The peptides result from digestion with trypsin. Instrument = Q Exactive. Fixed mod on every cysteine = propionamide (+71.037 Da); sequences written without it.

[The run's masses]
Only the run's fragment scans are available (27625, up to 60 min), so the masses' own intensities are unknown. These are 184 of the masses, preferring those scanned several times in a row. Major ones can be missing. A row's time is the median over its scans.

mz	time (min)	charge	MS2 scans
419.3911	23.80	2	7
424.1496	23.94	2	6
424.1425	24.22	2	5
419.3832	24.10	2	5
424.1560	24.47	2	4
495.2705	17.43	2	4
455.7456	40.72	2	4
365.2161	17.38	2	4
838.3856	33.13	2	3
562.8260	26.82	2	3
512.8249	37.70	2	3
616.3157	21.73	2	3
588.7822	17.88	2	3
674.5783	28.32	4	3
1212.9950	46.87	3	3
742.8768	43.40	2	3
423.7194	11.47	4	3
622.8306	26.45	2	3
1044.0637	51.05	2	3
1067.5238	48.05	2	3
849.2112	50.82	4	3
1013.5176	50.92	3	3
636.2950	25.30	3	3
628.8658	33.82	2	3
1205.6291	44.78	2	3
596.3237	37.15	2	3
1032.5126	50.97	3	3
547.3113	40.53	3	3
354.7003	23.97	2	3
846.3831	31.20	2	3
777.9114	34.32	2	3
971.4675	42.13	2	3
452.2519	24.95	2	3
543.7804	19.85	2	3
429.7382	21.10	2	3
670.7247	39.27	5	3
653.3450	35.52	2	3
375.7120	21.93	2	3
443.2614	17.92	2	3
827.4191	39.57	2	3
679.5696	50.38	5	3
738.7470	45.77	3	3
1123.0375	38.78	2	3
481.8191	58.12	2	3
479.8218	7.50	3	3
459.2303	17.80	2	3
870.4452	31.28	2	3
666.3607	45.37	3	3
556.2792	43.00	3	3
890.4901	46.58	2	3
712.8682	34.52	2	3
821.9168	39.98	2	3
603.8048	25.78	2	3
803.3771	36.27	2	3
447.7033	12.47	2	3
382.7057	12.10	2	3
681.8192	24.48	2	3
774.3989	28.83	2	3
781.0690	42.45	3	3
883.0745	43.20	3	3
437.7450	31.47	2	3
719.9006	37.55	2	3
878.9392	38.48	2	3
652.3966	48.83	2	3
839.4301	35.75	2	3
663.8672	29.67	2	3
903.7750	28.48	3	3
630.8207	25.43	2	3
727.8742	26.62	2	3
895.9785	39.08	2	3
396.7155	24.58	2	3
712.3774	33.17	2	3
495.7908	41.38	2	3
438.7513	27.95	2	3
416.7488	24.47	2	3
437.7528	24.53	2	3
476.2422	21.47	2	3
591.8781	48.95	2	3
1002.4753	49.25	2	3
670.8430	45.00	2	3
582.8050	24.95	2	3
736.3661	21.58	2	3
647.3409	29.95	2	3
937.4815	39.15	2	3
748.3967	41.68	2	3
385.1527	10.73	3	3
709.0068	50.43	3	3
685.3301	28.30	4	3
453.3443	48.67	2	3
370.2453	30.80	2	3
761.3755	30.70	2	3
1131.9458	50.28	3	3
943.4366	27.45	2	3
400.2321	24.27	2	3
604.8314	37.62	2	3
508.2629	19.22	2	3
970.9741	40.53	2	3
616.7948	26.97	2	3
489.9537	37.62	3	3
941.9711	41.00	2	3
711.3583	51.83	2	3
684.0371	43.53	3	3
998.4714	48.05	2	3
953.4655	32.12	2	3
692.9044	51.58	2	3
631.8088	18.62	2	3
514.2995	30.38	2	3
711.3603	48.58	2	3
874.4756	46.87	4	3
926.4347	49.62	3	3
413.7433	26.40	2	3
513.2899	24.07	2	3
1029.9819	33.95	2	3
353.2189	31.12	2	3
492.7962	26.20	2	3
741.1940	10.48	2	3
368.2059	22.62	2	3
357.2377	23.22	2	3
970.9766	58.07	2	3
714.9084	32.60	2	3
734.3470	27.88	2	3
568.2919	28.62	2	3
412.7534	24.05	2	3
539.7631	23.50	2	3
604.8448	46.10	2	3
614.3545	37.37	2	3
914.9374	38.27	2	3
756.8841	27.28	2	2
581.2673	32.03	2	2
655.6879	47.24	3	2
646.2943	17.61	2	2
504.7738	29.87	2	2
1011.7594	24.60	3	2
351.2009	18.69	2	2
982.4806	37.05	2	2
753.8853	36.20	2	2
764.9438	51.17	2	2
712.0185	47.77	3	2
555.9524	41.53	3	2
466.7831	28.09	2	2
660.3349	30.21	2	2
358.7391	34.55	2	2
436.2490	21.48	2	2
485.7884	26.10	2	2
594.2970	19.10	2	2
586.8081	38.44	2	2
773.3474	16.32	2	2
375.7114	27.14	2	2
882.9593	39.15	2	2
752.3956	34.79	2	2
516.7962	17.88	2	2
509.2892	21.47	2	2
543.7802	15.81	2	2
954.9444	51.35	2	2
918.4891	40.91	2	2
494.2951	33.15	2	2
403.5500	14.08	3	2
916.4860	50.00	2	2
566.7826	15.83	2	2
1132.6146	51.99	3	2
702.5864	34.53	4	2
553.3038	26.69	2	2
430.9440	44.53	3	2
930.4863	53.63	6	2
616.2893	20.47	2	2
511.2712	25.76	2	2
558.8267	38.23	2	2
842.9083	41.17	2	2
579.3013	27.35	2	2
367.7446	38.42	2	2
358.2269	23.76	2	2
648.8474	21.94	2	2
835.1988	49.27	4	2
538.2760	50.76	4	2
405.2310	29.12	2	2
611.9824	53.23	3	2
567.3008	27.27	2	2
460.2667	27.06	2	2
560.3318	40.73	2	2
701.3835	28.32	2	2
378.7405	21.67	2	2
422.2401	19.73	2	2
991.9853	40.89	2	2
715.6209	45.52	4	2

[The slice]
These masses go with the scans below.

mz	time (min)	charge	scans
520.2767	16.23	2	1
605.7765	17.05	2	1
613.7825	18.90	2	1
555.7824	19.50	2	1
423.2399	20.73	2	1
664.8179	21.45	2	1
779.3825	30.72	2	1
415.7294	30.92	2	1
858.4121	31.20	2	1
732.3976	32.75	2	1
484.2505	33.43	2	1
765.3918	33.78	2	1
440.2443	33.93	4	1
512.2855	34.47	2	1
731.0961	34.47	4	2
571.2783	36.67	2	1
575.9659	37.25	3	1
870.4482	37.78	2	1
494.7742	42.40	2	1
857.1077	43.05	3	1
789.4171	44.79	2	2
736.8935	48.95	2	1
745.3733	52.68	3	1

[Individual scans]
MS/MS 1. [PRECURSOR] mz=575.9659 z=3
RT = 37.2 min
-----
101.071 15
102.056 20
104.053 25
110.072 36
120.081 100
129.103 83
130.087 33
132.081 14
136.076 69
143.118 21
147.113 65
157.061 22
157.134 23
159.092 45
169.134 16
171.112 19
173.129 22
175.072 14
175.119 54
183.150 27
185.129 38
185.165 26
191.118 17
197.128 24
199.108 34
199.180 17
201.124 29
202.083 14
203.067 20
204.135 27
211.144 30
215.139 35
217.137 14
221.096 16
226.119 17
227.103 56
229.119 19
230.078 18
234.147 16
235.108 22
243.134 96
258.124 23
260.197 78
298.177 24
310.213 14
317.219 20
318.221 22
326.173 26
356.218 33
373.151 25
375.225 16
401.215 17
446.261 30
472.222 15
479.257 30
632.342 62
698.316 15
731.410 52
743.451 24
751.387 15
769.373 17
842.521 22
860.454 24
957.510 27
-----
Marked peaks: 147.11 [y1 +K]; 260.20 [y2 +L]; 375.23 [y3 +D]; 446.26 [y4 +A]; 632.34 [y5 +W]; 731.41 [y6 +V]; 860.45 [y7 +E]; 957.51 [y8 +P]; 479.26 [y8^2+]; 230.08 [b2 +ND]; 129.10 [y1-18]; 130.09 [y1-17]; 202.08 [a2]; 298.18 [internal-PLS]; 326.17 [internal-PEV]; 373.15 [internal-WAD]; 472.22 [internal-VWAD]; 698.32 [internal-PEVWAD]; 102.06 [Imm-E]; 159.09 [Imm-W]
Likeliest peptide: NDNKPLSPEVWADLK
Match probability: 99%
Alternatives: none in contention

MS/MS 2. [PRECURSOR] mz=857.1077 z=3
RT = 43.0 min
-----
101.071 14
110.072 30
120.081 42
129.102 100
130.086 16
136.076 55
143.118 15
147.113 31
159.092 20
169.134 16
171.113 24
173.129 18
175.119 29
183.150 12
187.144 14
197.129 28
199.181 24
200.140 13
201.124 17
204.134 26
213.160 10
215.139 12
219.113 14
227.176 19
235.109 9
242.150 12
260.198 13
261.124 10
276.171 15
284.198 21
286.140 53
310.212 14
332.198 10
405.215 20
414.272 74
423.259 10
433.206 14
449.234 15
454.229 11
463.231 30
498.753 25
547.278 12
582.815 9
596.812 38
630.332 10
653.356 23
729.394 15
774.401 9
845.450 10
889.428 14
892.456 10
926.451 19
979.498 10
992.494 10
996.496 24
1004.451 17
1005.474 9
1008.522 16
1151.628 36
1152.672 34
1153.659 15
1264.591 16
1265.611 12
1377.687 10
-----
Marked peaks: 147.11 [y1 +K]; 774.40 [y8]; 889.43 [y9 +D]; 1004.45 [y10 +D]; 1377.69 [y13 +LIF]; 200.14 [b2 +KA]; 463.23 [b9^2+]; 996.50 [b10 +A]; 498.75 [b10^2+]; 547.28 [b11^2+ +P]; 596.81 [b12^2+ +V]; 653.36 [b13^2+ +L]; 129.10 [y1-18]; 130.09 [y1-17]; 201.12 [y2-17]; 454.23 [b9-18^2+]; 310.21 [internal-PVL]; 110.07 [Imm-H]; 120.08 [Imm-F]
Likeliest peptide: KATMELGGHAPVLIFDDADLDAAAK
Match probability: 90%
Alternatives: none in contention

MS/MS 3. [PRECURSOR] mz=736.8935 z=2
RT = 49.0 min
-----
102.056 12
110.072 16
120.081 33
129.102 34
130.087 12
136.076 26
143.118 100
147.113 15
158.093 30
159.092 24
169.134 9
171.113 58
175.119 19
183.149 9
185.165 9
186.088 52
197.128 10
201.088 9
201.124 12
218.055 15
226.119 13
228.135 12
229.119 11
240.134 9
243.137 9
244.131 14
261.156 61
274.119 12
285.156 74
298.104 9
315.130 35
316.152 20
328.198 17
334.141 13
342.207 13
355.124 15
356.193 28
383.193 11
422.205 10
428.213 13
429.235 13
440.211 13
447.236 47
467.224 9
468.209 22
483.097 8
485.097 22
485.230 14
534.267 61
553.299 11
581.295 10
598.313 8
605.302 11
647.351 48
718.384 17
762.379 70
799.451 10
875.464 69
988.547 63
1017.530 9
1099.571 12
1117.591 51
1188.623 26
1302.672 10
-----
Marked peaks: 147.11 [y1 +K]; 261.16 [y2 +N]; 447.24 [y3 +W]; 534.27 [y4 +S]; 647.35 [y5 +L]; 762.38 [y6 +D]; 875.46 [y7 +L]; 988.55 [y8 +L]; 1117.59 [y9 +E]; 1188.62 [y10 +A]; 1302.67 [y11 +N]; 171.11 [b2 +GL]; 285.16 [b3 +N]; 356.19 [b4 +A]; 129.10 [y1-18]; 130.09 [y1-17]; 244.13 [y2-17]; 1099.57 [y9-18]; 467.22 [b5-18]; 468.21 [b5-17]; 581.30 [b6-17]; 143.12 [a2]; 328.20 [a4]; 158.09 [internal-NA-28]; 186.09 [internal-NA]; 201.09 [internal-AE]; 201.12 [internal-LS]; 228.14 [internal-LN]; 229.12 [internal-LD]; 274.12 [internal-SW]; 315.13 [internal-NAE]; 316.15 [internal-DLS]; 428.21 [internal-LNAE]; 429.24 [internal-LDLS]; 102.06 [Imm-E]; 159.09 [Imm-W]
Likeliest peptide: GLNAELLDLSWNK
Match probability: 99%
Alternatives: none in contention

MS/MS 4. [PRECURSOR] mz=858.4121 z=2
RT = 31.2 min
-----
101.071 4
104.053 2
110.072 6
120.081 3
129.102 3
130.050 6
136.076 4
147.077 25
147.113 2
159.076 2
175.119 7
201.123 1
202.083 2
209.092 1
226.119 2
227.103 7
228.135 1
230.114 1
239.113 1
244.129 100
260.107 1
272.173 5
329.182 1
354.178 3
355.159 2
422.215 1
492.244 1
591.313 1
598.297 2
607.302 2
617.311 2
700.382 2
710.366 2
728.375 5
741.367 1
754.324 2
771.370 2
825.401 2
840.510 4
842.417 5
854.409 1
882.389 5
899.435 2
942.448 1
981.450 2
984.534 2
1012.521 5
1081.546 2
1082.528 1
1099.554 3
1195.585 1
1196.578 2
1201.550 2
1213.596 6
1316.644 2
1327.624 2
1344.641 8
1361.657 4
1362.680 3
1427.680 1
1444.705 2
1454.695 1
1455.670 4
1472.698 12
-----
Marked peaks: 147.08 [y1 +Q]; 244.13 [y2 +P]; 159.08 [b2 +TG]; 329.18 [b4 +LG]; 492.24 [b5 +Y]; 591.31 [b6 +V]; 728.38 [b7 +H]; 842.42 [b8 +N]; 899.44 [b9 +G]; 1012.52 [b10 +L]; 1099.55 [b11 +S]; 1213.60 [b12 +N]; 607.30 [b12^2+]; 1344.64 [b13 +M]; 1472.70 [b14 +Q]; 130.05 [y1-17]; 226.12 [y2-18]; 227.10 [y2-17]; 354.18 [y3-18]; 355.16 [y3-17]; 710.37 [b7-18]; 1081.55 [b11-18]; 1082.53 [b11-17]; 1195.59 [b12-18]; 1196.58 [b12-17]; 598.30 [b12-18^2+]; 1454.70 [b14-18]; 1455.67 [b14-17]; 700.38 [a7]; 1316.64 [a13]; 1444.71 [a14]; 201.12 [internal-LS]; 202.08 [internal-SN]; 228.14 [internal-GLG]; 260.11 [internal-MQ]; 422.22 [internal-HNGL]; 101.07 [Imm-Q]; 104.05 [Imm-M]; 110.07 [Imm-H]; 136.08 [Imm-Y]
Likeliest peptide: TGLGYVHNGLSNMQPQ
Match probability: 99%
Alternatives: none in contention

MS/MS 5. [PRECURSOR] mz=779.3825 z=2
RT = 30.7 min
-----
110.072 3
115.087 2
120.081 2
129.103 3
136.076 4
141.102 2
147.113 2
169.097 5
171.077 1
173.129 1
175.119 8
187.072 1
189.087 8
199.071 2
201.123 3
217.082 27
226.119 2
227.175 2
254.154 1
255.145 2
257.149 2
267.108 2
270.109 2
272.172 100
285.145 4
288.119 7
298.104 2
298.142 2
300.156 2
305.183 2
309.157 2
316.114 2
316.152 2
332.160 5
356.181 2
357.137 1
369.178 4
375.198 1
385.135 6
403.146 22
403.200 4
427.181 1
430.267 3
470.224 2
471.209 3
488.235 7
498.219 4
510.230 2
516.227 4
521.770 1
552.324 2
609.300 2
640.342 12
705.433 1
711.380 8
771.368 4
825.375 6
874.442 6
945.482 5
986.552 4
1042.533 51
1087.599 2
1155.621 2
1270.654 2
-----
Marked peaks: 175.12 [y1 +R]; 272.17 [y2 +P]; 640.34 [y6]; 711.38 [y7 +A]; 874.44 [y8 +Y]; 945.48 [y9 +A]; 1042.53 [y10 +P]; 521.77 [y10^2+]; 1155.62 [y11 +L]; 1270.65 [y12 +D]; 217.08 [b2 +SE]; 288.12 [b3 +A]; 403.15 [b4 +D]; 516.23 [b5 +L]; 255.15 [y2-17]; 199.07 [b2-18]; 270.11 [b3-18]; 385.14 [b4-18]; 498.22 [b5-18]; 189.09 [a2]; 488.24 [a5]; 141.10 [internal-PA-28]; 169.10 [internal-PA]; 187.07 [internal-AD]; 298.10 [internal-EAD-18]; 300.16 [internal-ADL]; 316.11 [internal-EAD]; 332.16 [internal-PAY]; 369.18 [internal-PVGD]; 403.20 [internal-PAYA]; 136.08 [Imm-Y]
Likeliest peptide: SEADLPAYAPVGDPR
Match probability: 99%
Alternatives: none in contention
Another precursor seems to contribute: HESGVVTDPQTVTPATTLQEVK (3+), giving 147.11 [y1]; 267.11 [b2]; 510.23 [b5]; 609.30 [b6]; 825.38 [b8]; 986.55 [y9]; 1087.60 [y10]

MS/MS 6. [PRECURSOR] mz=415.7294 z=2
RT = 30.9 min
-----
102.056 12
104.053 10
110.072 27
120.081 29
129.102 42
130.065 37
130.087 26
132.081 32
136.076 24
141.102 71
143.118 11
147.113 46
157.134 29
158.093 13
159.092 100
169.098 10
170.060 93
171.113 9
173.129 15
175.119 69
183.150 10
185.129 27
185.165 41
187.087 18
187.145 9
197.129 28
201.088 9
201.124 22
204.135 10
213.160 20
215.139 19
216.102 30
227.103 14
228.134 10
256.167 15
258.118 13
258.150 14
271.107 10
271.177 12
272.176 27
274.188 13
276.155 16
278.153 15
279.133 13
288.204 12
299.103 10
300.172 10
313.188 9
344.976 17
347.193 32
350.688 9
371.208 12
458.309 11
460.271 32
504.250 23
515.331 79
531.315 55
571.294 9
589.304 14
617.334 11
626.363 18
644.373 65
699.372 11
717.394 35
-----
Marked peaks: 175.12 [y1 +R]; 288.20 [y2 +L]; 458.31 [y4 +GL]; 515.33 [y5 +G]; 644.37 [y6 +E]; 158.09 [y1-17]; 271.18 [y2-17]; 626.36 [y6-18]; 228.13 [internal-GGL]; 102.06 [Imm-E]; 159.09 [Imm-W]
Likeliest peptide: WEGGLLR
Match probability: 99%
Alternatives: none in contention
Another precursor seems to contribute: IWALAEK (2+), giving 147.11 [y1]; 276.16 [y2]; 300.17 [b2]; 347.19 [y3]; 371.21 [b3]; 531.32 [y5]; 717.39 [y6]

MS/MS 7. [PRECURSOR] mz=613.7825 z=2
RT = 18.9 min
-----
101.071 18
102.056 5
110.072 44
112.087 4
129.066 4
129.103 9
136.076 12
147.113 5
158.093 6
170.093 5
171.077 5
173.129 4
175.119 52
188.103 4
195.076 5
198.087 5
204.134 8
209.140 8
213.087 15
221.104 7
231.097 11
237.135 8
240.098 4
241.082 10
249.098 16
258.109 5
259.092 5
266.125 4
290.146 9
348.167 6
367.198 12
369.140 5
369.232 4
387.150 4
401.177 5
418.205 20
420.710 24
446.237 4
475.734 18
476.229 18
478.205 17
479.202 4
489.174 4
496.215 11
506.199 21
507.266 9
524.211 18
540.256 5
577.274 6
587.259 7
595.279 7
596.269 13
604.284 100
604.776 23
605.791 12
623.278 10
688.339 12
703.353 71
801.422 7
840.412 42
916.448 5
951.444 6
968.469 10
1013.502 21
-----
Marked peaks: 175.12 [y1 +R]; 290.15 [y2 +D]; 418.21 [y3 +Q]; 604.28 [y4 +W]; 703.35 [y5 +V]; 840.41 [y6 +H]; 420.71 [y6^2+]; 968.47 [y7 +Q]; 259.09 [b2 +EE]; 387.15 [b3 +Q]; 524.21 [b4 +H]; 623.28 [b5 +V]; 158.09 [y1-17]; 401.18 [y3-17]; 587.26 [y4-17]; 951.44 [y7-17]; 475.73 [y7-18^2+]; 476.23 [y7-17^2+]; 540.26 [y8-18^2+]; 241.08 [b2-18]; 369.14 [b3-18]; 506.20 [b4-18]; 102.06 [a1]; 231.10 [a2]; 496.22 [a4]; 604.78 [p-18^2+]; 209.14 [internal-HV-28]; 237.14 [internal-HV]; 240.10 [internal-EQ-18]; 258.11 [internal-EQ]; 266.13 [internal-QH]; 101.07 [Imm-Q]; 110.07 [Imm-H]; 112.09 [Imm-R-17]
Likeliest peptide: EEQHVWQDR
Match probability: 99%
Alternatives: none in contention

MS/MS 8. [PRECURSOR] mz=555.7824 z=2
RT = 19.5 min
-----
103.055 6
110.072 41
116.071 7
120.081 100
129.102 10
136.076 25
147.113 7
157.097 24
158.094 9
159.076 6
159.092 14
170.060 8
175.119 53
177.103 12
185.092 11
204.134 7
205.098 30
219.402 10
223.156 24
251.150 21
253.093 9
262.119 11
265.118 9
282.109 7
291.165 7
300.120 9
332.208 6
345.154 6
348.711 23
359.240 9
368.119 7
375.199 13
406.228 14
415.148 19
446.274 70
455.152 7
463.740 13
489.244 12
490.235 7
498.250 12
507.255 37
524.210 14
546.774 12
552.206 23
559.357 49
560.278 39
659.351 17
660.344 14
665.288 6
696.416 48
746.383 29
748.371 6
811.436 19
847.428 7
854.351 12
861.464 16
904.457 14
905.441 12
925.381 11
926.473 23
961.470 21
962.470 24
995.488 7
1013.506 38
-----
Marked peaks: 175.12 [y1 +R]; 359.24 [y3 +AL]; 446.27 [y4 +S]; 559.36 [y5 +I]; 696.42 [y6 +H]; 348.71 [y6^2+]; 811.44 [y7 +D]; 406.23 [y7^2+]; 926.47 [y8 +D]; 463.74 [y8^2+]; 1013.51 [y9 +S]; 507.26 [y9^2+]; 185.09 [b2 +PS]; 300.12 [b3 +D]; 415.15 [b4 +D]; 552.21 [b5 +H]; 665.29 [b6 +I]; 158.09 [y1-17]; 995.49 [y9-18]; 498.25 [y9-18^2+]; 282.11 [b3-18]; 157.10 [a2]; 524.21 [a5]; 546.77 [p-18^2+]; 159.08 [internal-SA]; 223.16 [internal-HI-28]; 251.15 [internal-HI]; 253.09 [internal-DH]; 368.12 [internal-DDH]; 455.15 [internal-SDDH]; 110.07 [Imm-H]
Likeliest peptide: PSDDHISALR
Match probability: 99%
Alternatives: none in contention

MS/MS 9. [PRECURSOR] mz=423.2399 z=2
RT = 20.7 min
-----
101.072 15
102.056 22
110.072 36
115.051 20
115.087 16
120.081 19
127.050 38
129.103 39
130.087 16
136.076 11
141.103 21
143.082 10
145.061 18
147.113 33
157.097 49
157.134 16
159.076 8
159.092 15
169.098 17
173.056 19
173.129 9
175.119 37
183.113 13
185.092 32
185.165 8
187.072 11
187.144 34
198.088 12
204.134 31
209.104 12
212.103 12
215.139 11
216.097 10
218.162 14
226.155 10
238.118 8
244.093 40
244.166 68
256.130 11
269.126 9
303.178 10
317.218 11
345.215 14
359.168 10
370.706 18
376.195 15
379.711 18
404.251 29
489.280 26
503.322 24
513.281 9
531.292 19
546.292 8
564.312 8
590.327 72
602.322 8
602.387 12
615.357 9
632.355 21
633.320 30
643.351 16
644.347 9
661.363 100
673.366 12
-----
Marked peaks: 147.11 [y1 +K]; 204.13 [y2 +G]; 317.22 [y3 +I]; 404.25 [y4 +S]; 503.32 [y5 +V]; 602.39 [y6 +V]; 115.05 [b2 +GG]; 244.09 [b3 +E]; 129.10 [y1-18]; 130.09 [y1-17]; 216.10 [a3]; 102.06 [Imm-E]
Likeliest peptide: GGEVVSIGK
Match probability: 99%
Alternatives: none in contention

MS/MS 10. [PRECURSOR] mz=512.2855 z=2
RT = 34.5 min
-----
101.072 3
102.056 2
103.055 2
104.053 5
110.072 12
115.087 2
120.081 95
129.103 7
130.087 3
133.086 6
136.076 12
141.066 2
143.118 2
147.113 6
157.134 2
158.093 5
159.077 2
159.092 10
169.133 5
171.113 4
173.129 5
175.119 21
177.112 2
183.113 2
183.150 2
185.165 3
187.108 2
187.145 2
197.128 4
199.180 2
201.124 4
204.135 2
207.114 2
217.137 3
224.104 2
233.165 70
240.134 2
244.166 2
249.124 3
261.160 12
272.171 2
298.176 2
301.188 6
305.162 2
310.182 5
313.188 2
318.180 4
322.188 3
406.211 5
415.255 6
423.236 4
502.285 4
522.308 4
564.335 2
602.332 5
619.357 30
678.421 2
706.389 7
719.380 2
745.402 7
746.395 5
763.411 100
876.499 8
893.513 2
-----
Marked peaks: 175.12 [y1 +R]; 322.19 [y2 +F]; 423.24 [y3 +T]; 522.31 [y4 +V]; 619.36 [y5 +P]; 310.18 [y5^2+]; 706.39 [y6 +S]; 763.41 [y7 +G]; 876.50 [y8 +I]; 261.16 [b2 +FI]; 318.18 [b3 +G]; 158.09 [y1-17]; 305.16 [y2-17]; 406.21 [y3-17]; 602.33 [y5-17]; 745.40 [y7-18]; 233.17 [a2]; 143.12 [internal-IG-28]; 169.13 [internal-PV-28]; 171.11 [internal-IG]; 173.13 [internal-VT-28]; 183.11 [internal-VT-18]; 197.13 [internal-PV]; 201.12 [internal-VT]; 249.12 [internal-TF]; 298.18 [internal-PVT]; 120.08 [Imm-F]
Likeliest peptide: FIGSPVTFR
Match probability: 99%
Alternatives: none in contention

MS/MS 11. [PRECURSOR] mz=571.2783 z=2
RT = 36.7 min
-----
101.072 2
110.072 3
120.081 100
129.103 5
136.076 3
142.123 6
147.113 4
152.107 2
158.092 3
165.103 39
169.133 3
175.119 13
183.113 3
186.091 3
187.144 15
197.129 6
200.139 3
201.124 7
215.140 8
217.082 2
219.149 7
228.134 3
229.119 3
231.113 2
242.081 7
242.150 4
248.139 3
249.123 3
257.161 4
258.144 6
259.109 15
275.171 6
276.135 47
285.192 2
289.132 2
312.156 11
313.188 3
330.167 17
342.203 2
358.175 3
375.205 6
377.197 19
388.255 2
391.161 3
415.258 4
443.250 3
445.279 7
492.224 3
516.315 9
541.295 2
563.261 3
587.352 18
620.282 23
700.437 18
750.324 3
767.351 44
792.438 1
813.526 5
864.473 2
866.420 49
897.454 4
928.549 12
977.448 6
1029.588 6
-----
Marked peaks: 175.12 [y1 +R]; 377.20 [y3 +AM]; 492.22 [y4 +D]; 563.26 [y5 +A]; 620.28 [y6 +G]; 767.35 [y7 +F]; 866.42 [y8 +V]; 276.14 [b2 +FQ]; 375.21 [b3 +V]; 158.09 [y1-17]; 289.13 [y2-17]; 750.32 [y7-17]; 977.45 [y9-17]; 259.11 [b2-17]; 358.18 [b3-17]; 248.14 [a2]; 200.14 [internal-QV-28]; 228.13 [internal-QV]; 391.16 [internal-FGAD]; 101.07 [Imm-Q]; 120.08 [Imm-F]
Likeliest peptide: FQVFGADAMR
Match probability: 99%
Alternatives: none in contention
Another precursor seems to contribute: LTDILAAGLQK (2+), giving 147.11 [y1]; 215.14 [b2]; 275.17 [y2]; 330.17 [b3]; 388.26 [y3]; 443.25 [b4]; 445.28 [y4]; 516.32 [y5]; 587.35 [y6]; 700.44 [y7]; 928.55 [y9]; 1029.59 [y10]

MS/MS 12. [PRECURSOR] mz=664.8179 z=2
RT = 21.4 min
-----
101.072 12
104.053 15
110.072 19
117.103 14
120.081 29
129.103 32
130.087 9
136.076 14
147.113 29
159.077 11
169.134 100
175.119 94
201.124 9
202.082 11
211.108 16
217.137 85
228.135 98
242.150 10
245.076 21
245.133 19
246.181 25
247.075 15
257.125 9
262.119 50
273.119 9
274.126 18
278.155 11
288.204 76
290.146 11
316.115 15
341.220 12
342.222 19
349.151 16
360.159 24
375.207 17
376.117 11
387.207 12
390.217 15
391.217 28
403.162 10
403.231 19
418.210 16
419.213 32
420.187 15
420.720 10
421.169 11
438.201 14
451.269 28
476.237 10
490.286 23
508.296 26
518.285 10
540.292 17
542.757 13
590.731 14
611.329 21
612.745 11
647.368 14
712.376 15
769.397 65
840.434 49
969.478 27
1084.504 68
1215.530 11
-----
Marked peaks: 175.12 [y1 +R]; 290.15 [y2 +D]; 403.23 [y3 +L]; 540.29 [y4 +H]; 611.33 [y5 +A]; 712.38 [y6 +T]; 769.40 [y7 +G]; 840.43 [y8 +A]; 420.72 [y8^2+]; 969.48 [y9 +E]; 1084.50 [y10 +D]; 542.76 [y10^2+]; 245.13 [b2 +LM]; 360.16 [b3 +D]; 273.12 [y2-17]; 476.24 [y9-18^2+]; 217.14 [a2]; 316.12 [internal-DEA]; 376.12 [internal-MDE]; 104.05 [Imm-M]; 110.07 [Imm-H]
Likeliest peptide: LMDEAGTAHLDR
Match probability: 99%
Alternatives: none in contention

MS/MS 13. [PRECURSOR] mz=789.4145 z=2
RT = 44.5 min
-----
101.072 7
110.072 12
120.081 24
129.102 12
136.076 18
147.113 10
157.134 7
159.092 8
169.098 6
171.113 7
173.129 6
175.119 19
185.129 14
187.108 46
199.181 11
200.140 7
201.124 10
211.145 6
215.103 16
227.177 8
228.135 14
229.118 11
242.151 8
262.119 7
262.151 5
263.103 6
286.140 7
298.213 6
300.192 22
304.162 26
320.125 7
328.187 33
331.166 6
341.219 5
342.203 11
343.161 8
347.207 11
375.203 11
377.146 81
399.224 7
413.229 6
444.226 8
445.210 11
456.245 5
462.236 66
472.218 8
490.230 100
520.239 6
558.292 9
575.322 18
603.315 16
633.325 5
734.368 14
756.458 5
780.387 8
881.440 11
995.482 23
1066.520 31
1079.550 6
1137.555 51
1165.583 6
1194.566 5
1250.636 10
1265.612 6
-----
Marked peaks: 175.12 [y1 +R]; 304.16 [y2 +E]; 520.24 [y4 +TD]; 633.33 [y5 +I]; 734.37 [y6 +T]; 881.44 [y7 +F]; 995.48 [y8 +N]; 1066.52 [y9 +A]; 1137.56 [y10 +A]; 1250.64 [y11 +I]; 215.10 [b2 +VD]; 328.19 [b3 +L]; 187.11 [a2]; 300.19 [a3]; 298.21 [internal-LIA]; 342.20 [internal-DLI]; 120.08 [Imm-F]
Likeliest peptide: VDLIAANFTITDER
Match probability: 99%
Alternatives: none in contention

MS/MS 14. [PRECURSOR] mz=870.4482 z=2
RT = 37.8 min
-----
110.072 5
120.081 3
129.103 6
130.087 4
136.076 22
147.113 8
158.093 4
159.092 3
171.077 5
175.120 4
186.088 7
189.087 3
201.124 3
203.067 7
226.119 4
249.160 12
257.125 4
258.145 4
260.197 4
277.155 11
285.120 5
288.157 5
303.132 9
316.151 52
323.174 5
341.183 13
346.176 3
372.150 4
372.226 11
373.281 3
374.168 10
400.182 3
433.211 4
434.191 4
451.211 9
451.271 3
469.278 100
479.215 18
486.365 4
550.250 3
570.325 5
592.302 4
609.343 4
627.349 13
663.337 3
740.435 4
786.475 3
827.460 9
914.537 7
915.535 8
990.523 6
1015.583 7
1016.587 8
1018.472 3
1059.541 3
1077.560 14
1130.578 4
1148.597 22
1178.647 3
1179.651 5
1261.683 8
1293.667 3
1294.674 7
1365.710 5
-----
Marked peaks: 147.11 [y1 +K]; 372.23 [y3 +PQ]; 469.28 [y4 +P]; 570.33 [y5 +T]; 627.35 [y6 +G]; 740.44 [y7 +I]; 827.46 [y8 +S]; 990.52 [y9 +Y]; 1077.56 [y10 +S]; 1148.60 [y11 +A]; 1261.68 [y12 +I]; 203.07 [b2 +SD]; 316.15 [b3 +L]; 479.22 [b4 +Y]; 592.30 [b5 +I]; 663.34 [b6 +A]; 129.10 [y1-18]; 130.09 [y1-17]; 258.15 [y2-17]; 451.27 [y4-18]; 609.34 [y6-18]; 1059.54 [y10-18]; 1130.58 [y11-18]; 288.16 [a3]; 201.12 [internal-SI]; 226.12 [internal-PQ]; 249.16 [internal-LY-28]; 277.16 [internal-LY]; 323.17 [internal-PPQ]; 136.08 [Imm-Y]
Likeliest peptide: SDLYIASYSIGTPPQK
Match probability: 99%
Alternatives: none in contention

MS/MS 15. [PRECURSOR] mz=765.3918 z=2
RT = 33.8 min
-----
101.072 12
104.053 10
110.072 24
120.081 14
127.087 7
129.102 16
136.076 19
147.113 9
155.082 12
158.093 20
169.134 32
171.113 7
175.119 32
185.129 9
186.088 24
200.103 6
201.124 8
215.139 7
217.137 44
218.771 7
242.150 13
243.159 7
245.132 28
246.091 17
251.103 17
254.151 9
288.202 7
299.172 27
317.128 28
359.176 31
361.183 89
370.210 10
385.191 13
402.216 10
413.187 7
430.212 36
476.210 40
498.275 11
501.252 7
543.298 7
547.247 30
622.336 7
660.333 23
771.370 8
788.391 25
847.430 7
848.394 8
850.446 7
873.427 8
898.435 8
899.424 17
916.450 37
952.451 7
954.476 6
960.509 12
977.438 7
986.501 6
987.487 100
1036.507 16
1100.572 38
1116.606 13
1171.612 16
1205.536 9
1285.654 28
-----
Marked peaks: 175.12 [y1 +R]; 361.18 [y3 +GE]; 476.21 [y4 +N[Deamidated]]; 547.25 [y5 +A]; 660.33 [y6 +L]; 788.39 [y7 +Q]; 916.45 [y8 +Q]; 987.49 [y9 +A]; 1100.57 [y10 +L]; 1171.61 [y11 +A]; 1285.65 [y12 +N]; 245.13 [b2 +IM]; 359.18 [b3 +N]; 430.21 [b4 +A]; 543.30 [b5 +L]; 158.09 [y1-17]; 771.37 [y7-17]; 898.44 [y8-18]; 899.42 [y8-17]; 413.19 [b4-17]; 217.14 [a2]; 402.22 [a4]; 185.13 [internal-AL]; 186.09 [internal-NA]; 200.10 [internal-AQ]; 242.15 [internal-QL]; 246.09 [internal-MN]; 299.17 [internal-NAL]; 317.13 [internal-MNA]; 370.21 [internal-QQL]; 101.07 [Imm-Q]; 104.05 [Imm-M]
Likeliest peptide: IMNALAQQLAN[Deamidated]GER
Match probability: 99%
Alternatives: none in contention

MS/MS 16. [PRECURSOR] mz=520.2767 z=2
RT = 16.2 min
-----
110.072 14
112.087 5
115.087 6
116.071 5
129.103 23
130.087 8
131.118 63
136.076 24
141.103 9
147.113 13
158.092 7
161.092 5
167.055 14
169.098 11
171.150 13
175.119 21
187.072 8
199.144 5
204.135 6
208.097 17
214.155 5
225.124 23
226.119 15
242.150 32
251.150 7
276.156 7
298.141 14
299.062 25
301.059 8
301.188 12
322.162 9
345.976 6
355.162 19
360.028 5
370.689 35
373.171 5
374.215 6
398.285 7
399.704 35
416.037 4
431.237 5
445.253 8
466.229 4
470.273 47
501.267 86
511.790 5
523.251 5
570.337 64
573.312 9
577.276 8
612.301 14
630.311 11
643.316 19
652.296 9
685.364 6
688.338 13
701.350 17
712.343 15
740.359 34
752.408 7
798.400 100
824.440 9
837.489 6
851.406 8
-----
Marked peaks: 147.11 [y1 +K]; 276.16 [y2 +E]; 501.27 [y4 +PQ]; 630.31 [y5 +E]; 701.35 [y6 +A]; 798.40 [y7 +P]; 399.70 [y7^2+]; 242.15 [b2 +LQ]; 129.10 [y1-18]; 130.09 [y1-17]; 612.30 [y5-18]; 225.12 [b2-17]; 214.16 [a2]; 298.14 [internal-PAE]; 355.16 [internal-EPQ]; 523.25 [internal-PAEPQ]; 652.30 [internal-PAEPQE]
Likeliest peptide: LQPAEPQEK
Match probability: 99%
Alternatives: none in contention

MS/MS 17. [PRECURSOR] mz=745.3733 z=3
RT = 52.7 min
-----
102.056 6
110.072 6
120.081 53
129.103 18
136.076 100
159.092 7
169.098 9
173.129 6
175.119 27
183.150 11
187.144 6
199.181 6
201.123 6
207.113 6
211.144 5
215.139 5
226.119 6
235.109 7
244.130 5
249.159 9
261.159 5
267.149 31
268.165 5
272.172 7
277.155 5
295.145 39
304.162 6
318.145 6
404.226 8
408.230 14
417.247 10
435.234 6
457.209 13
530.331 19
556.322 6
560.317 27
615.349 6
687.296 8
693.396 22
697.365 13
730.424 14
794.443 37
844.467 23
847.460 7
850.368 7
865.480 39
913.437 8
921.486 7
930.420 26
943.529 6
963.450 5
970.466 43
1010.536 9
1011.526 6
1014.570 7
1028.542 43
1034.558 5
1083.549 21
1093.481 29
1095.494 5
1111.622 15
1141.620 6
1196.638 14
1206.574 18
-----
Marked peaks: 175.12 [y1 +R]; 304.16 [y2 +E]; 417.25 [y3 +L]; 530.33 [y4 +I]; 693.40 [y5 +Y]; 794.44 [y6 +T]; 865.48 [y7 +A]; 1028.54 [y8 +Y]; 1141.62 [y9 +I]; 244.13 [b2 +KD]; 930.42 [b8]; 1093.48 [b9 +Y]; 1206.57 [b10 +I]; 1010.54 [y8-18]; 1011.53 [y8-17]; 226.12 [b2-18]; 207.11 [internal-YA-28]; 235.11 [internal-YA]; 249.16 [internal-YI-28]; 277.16 [internal-YI]; 457.21 [internal-DPPF]; 687.30 [internal-PPFDTE]; 102.06 [Imm-E]; 120.08 [Imm-F]; 136.08 [Imm-Y]
Likeliest peptide: KDPPFDTEYIYATYILER
Match probability: 99%
Alternatives: none in contention

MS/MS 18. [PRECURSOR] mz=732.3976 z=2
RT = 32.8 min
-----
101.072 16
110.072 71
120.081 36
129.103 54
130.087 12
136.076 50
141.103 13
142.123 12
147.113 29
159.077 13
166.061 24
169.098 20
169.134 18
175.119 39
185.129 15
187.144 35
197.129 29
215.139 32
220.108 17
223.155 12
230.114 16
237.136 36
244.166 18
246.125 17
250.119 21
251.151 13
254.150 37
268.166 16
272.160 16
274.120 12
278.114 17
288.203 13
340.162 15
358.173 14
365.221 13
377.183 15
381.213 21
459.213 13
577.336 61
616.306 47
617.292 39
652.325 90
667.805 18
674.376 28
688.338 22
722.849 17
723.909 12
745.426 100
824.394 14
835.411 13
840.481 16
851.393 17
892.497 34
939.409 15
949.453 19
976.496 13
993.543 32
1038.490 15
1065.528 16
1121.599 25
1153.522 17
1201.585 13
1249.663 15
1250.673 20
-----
Marked peaks: 147.11 [y1 +K]; 381.21 [y3 +YA]; 577.34 [y5 +PV]; 745.43 [y7 +PA]; 892.50 [y8 +F]; 993.54 [y9 +T]; 1121.60 [y11 +GA]; 1249.66 [y13 +GA]; 215.14 [b2 +LT]; 272.16 [b3 +G]; 129.10 [y1-18]; 130.09 [y1-17]; 197.13 [b2-18]; 254.15 [b3-18]; 187.14 [a2]; 244.17 [a3]; 230.11 [internal-TGA]; 268.17 [internal-APV]; 365.22 [internal-PAPV]; 377.18 [internal-GATF]; 120.08 [Imm-F]; 136.08 [Imm-Y]; 1250.67 [y13 13C]
Likeliest peptide: LTGAGATFPAPVYAK
Match probability: 99%
Alternatives: none in contention

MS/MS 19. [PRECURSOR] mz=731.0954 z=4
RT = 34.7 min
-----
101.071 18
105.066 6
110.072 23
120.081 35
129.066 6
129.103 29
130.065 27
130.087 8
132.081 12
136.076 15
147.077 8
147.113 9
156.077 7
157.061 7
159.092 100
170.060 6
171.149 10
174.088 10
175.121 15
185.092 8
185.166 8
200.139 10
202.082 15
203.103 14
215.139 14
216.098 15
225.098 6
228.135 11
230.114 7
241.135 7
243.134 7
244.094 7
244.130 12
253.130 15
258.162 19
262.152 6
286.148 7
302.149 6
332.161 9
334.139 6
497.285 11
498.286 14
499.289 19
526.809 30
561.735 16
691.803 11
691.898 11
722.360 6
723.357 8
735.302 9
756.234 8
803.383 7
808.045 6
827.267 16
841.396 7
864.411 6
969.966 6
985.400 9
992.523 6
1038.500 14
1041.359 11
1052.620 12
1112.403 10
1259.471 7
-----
Marked peaks: none made
Likeliest peptide: unidentified

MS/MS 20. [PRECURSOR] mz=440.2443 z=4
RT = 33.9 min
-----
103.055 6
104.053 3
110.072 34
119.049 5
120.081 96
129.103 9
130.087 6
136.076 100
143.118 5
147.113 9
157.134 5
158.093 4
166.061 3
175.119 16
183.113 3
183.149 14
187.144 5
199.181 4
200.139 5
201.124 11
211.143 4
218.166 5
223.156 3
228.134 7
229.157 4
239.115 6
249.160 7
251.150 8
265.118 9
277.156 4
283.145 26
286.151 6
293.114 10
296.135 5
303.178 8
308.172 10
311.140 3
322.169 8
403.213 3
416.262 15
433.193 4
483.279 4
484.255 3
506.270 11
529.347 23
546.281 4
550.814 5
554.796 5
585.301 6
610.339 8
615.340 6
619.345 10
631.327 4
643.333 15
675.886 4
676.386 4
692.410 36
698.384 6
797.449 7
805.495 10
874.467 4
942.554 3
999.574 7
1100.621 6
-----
Marked peaks: 175.12 [y1 +R]; 303.18 [y2 +Q]; 416.26 [y3 +I]; 529.35 [y4 +L]; 692.41 [y5 +Y]; 805.50 [y6 +I]; 942.55 [y7 +H]; 999.57 [y8 +G]; 1100.62 [y9 +T]; 550.81 [y9^2+]; 619.35 [y10^2+ +H]; 675.89 [y11^2+ +L]; 483.28 [y12^3+ +P]; 311.14 [b2 +FY]; 158.09 [y1-17]; 286.15 [y2-17]; 610.34 [y10-18^2+]; 283.15 [a2]; 183.15 [internal-PL-28]; 211.14 [internal-PL]; 223.16 [internal-LH-28]; 239.12 [internal-HT]; 249.16 [internal-IY-28]; 251.15 [internal-LH]; 277.16 [internal-IY]; 296.14 [internal-HTG]; 308.17 [internal-GHI]; 433.19 [internal-HTGH]; 506.27 [internal-PLHTG]; 643.33 [internal-PLHTGH]; 110.07 [Imm-H]; 120.08 [Imm-F]; 136.08 [Imm-Y]; 676.39 [y11^2+ 13C]
Likeliest peptide: FYPLHTGHIYLIQR
Match probability: 99%
Alternatives: none in contention
Another precursor seems to contribute: GGIYEVLTHAEK (3+), giving 147.11 [y1]; 228.13 [b3]; 484.26 [y4]; 585.30 [y5]; 698.38 [y6]; 797.45 [y7]

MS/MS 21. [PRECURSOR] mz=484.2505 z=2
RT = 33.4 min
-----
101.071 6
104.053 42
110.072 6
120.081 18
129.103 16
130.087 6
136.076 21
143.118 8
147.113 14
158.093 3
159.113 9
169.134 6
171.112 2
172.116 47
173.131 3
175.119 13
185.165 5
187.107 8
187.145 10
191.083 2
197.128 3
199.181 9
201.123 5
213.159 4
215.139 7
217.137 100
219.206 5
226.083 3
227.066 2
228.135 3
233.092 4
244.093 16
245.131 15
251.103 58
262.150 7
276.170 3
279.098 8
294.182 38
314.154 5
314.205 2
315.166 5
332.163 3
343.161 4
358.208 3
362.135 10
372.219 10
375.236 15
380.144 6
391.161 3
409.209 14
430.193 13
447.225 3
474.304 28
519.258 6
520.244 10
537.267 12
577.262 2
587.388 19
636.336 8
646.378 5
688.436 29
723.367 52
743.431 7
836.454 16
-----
Marked peaks: 147.11 [y1 +K]; 294.18 [y2 +F]; 409.21 [y3 +D]; 537.27 [y4 +Q]; 636.34 [y5 +V]; 723.37 [y6 +S]; 836.45 [y7 +L]; 245.13 [b2 +ML]; 332.16 [b3 +S]; 129.10 [y1-18]; 130.09 [y1-17]; 276.17 [y2-18]; 519.26 [y4-18]; 520.24 [y4-17]; 314.15 [b3-18]; 217.14 [a2]; 159.11 [internal-SV-28]; 173.13 [internal-LS-28]; 187.11 [internal-SV]; 201.12 [internal-LS]; 228.14 [internal-VQ]; 244.09 [internal-QD]; 315.17 [internal-SVQ]; 343.16 [internal-VQD]; 391.16 [internal-QDF]; 430.19 [internal-SVQD]; 101.07 [Imm-Q]; 104.05 [Imm-M]; 120.08 [Imm-F]
Likeliest peptide: MLSVQDFK
Match probability: 99%
Alternatives: none in contention

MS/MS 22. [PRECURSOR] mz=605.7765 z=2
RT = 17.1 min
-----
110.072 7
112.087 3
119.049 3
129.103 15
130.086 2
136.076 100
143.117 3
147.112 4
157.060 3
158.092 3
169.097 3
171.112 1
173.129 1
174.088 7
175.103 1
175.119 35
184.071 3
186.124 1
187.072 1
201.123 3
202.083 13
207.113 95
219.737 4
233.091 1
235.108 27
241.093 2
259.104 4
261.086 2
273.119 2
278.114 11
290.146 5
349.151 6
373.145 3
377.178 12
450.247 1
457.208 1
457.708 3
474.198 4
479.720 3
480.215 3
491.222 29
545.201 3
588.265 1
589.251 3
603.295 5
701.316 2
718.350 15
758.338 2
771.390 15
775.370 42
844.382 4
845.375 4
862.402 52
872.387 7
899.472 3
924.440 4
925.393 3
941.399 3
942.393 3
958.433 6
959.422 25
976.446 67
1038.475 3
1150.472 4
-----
Marked peaks: 175.12 [y1 +R]; 290.15 [y2 +D]; 377.18 [y3 +S]; 491.22 [y4 +N]; 718.35 [y6 +NL]; 775.37 [y7 +G]; 862.40 [y8 +S]; 976.45 [y9 +N]; 235.11 [b2 +AY]; 349.15 [b3 +N]; 158.09 [y1-17]; 273.12 [y2-17]; 474.20 [y4-17]; 701.32 [y6-17]; 758.34 [y7-17]; 845.38 [y8-17]; 958.43 [y9-18]; 959.42 [y9-17]; 479.72 [y9-18^2+]; 480.22 [y9-17^2+]; 207.11 [a2]; 174.09 [internal-NS-28]; 184.07 [internal-NS-18]; 202.08 [internal-NS]; 241.09 [internal-NSG-18]; 259.10 [internal-NSG]; 278.11 [internal-YN]; 373.15 [internal-NSGN]; 112.09 [Imm-R-17]; 136.08 [Imm-Y]
Likeliest peptide: AYNSGNLNSDR
Match probability: 99%
Alternatives: none in contention

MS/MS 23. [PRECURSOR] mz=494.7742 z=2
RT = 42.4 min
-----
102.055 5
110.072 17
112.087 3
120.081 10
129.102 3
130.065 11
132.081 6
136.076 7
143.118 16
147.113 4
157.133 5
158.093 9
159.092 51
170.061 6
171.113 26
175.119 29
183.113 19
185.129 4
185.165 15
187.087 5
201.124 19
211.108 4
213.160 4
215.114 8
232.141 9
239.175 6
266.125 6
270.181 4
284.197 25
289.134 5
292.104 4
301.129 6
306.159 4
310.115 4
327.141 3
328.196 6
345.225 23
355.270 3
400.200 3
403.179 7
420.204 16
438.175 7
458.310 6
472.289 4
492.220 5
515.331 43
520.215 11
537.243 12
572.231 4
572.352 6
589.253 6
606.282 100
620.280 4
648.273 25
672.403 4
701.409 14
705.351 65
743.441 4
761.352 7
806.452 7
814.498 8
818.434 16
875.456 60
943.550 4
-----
Marked peaks: 175.12 [y1 +R]; 306.16 [y2 +M]; 420.20 [y3 +N]; 606.28 [y4 +W]; 705.35 [y5 +V]; 818.43 [y6 +L]; 875.46 [y7 +G]; 171.11 [b2 +LG]; 284.20 [b3 +L]; 158.09 [y1-17]; 289.13 [y2-17]; 403.18 [y3-17]; 589.25 [y4-17]; 143.12 [a2]; 185.17 [internal-LV-28]; 213.16 [internal-LV]; 270.18 [internal-GLV]; 301.13 [internal-WN]; 400.20 [internal-VWN]; 112.09 [Imm-R-17]; 159.09 [Imm-W]
Likeliest peptide: LGLVWNMR
Match probability: 99%
Alternatives: none in contention

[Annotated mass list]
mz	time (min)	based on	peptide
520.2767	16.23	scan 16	LQPAEPQEK
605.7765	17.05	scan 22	AYNSGNLNSDR
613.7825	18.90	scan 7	EEQHVWQDR
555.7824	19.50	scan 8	PSDDHISALR
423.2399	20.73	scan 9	GGEVVSIGK
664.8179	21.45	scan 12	LMDEAGTAHLDR
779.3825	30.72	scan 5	SEADLPAYAPVGDPR
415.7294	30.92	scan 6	WEGGLLR
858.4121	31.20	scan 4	TGLGYVHNGLSNMQPQ
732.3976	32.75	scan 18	LTGAGATFPAPVYAK
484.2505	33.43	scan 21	MLSVQDFK
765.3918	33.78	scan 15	IMNALAQQLAN[Deamidated]GER
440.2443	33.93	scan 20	FYPLHTGHIYLIQR
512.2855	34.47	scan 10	FIGSPVTFR
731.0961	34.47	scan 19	unlabelled
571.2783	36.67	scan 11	FQVFGADAMR
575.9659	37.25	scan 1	NDNKPLSPEVWADLK
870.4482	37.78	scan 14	SDLYIASYSIGTPPQK
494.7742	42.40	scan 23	LGLVWNMR
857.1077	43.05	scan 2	KATMELGGHAPVLIFDDADLDAAAK
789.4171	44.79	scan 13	VDLIAANFTITDER
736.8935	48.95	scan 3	GLNAELLDLSWNK
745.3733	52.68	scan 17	KDPPFDTEYIYATYILER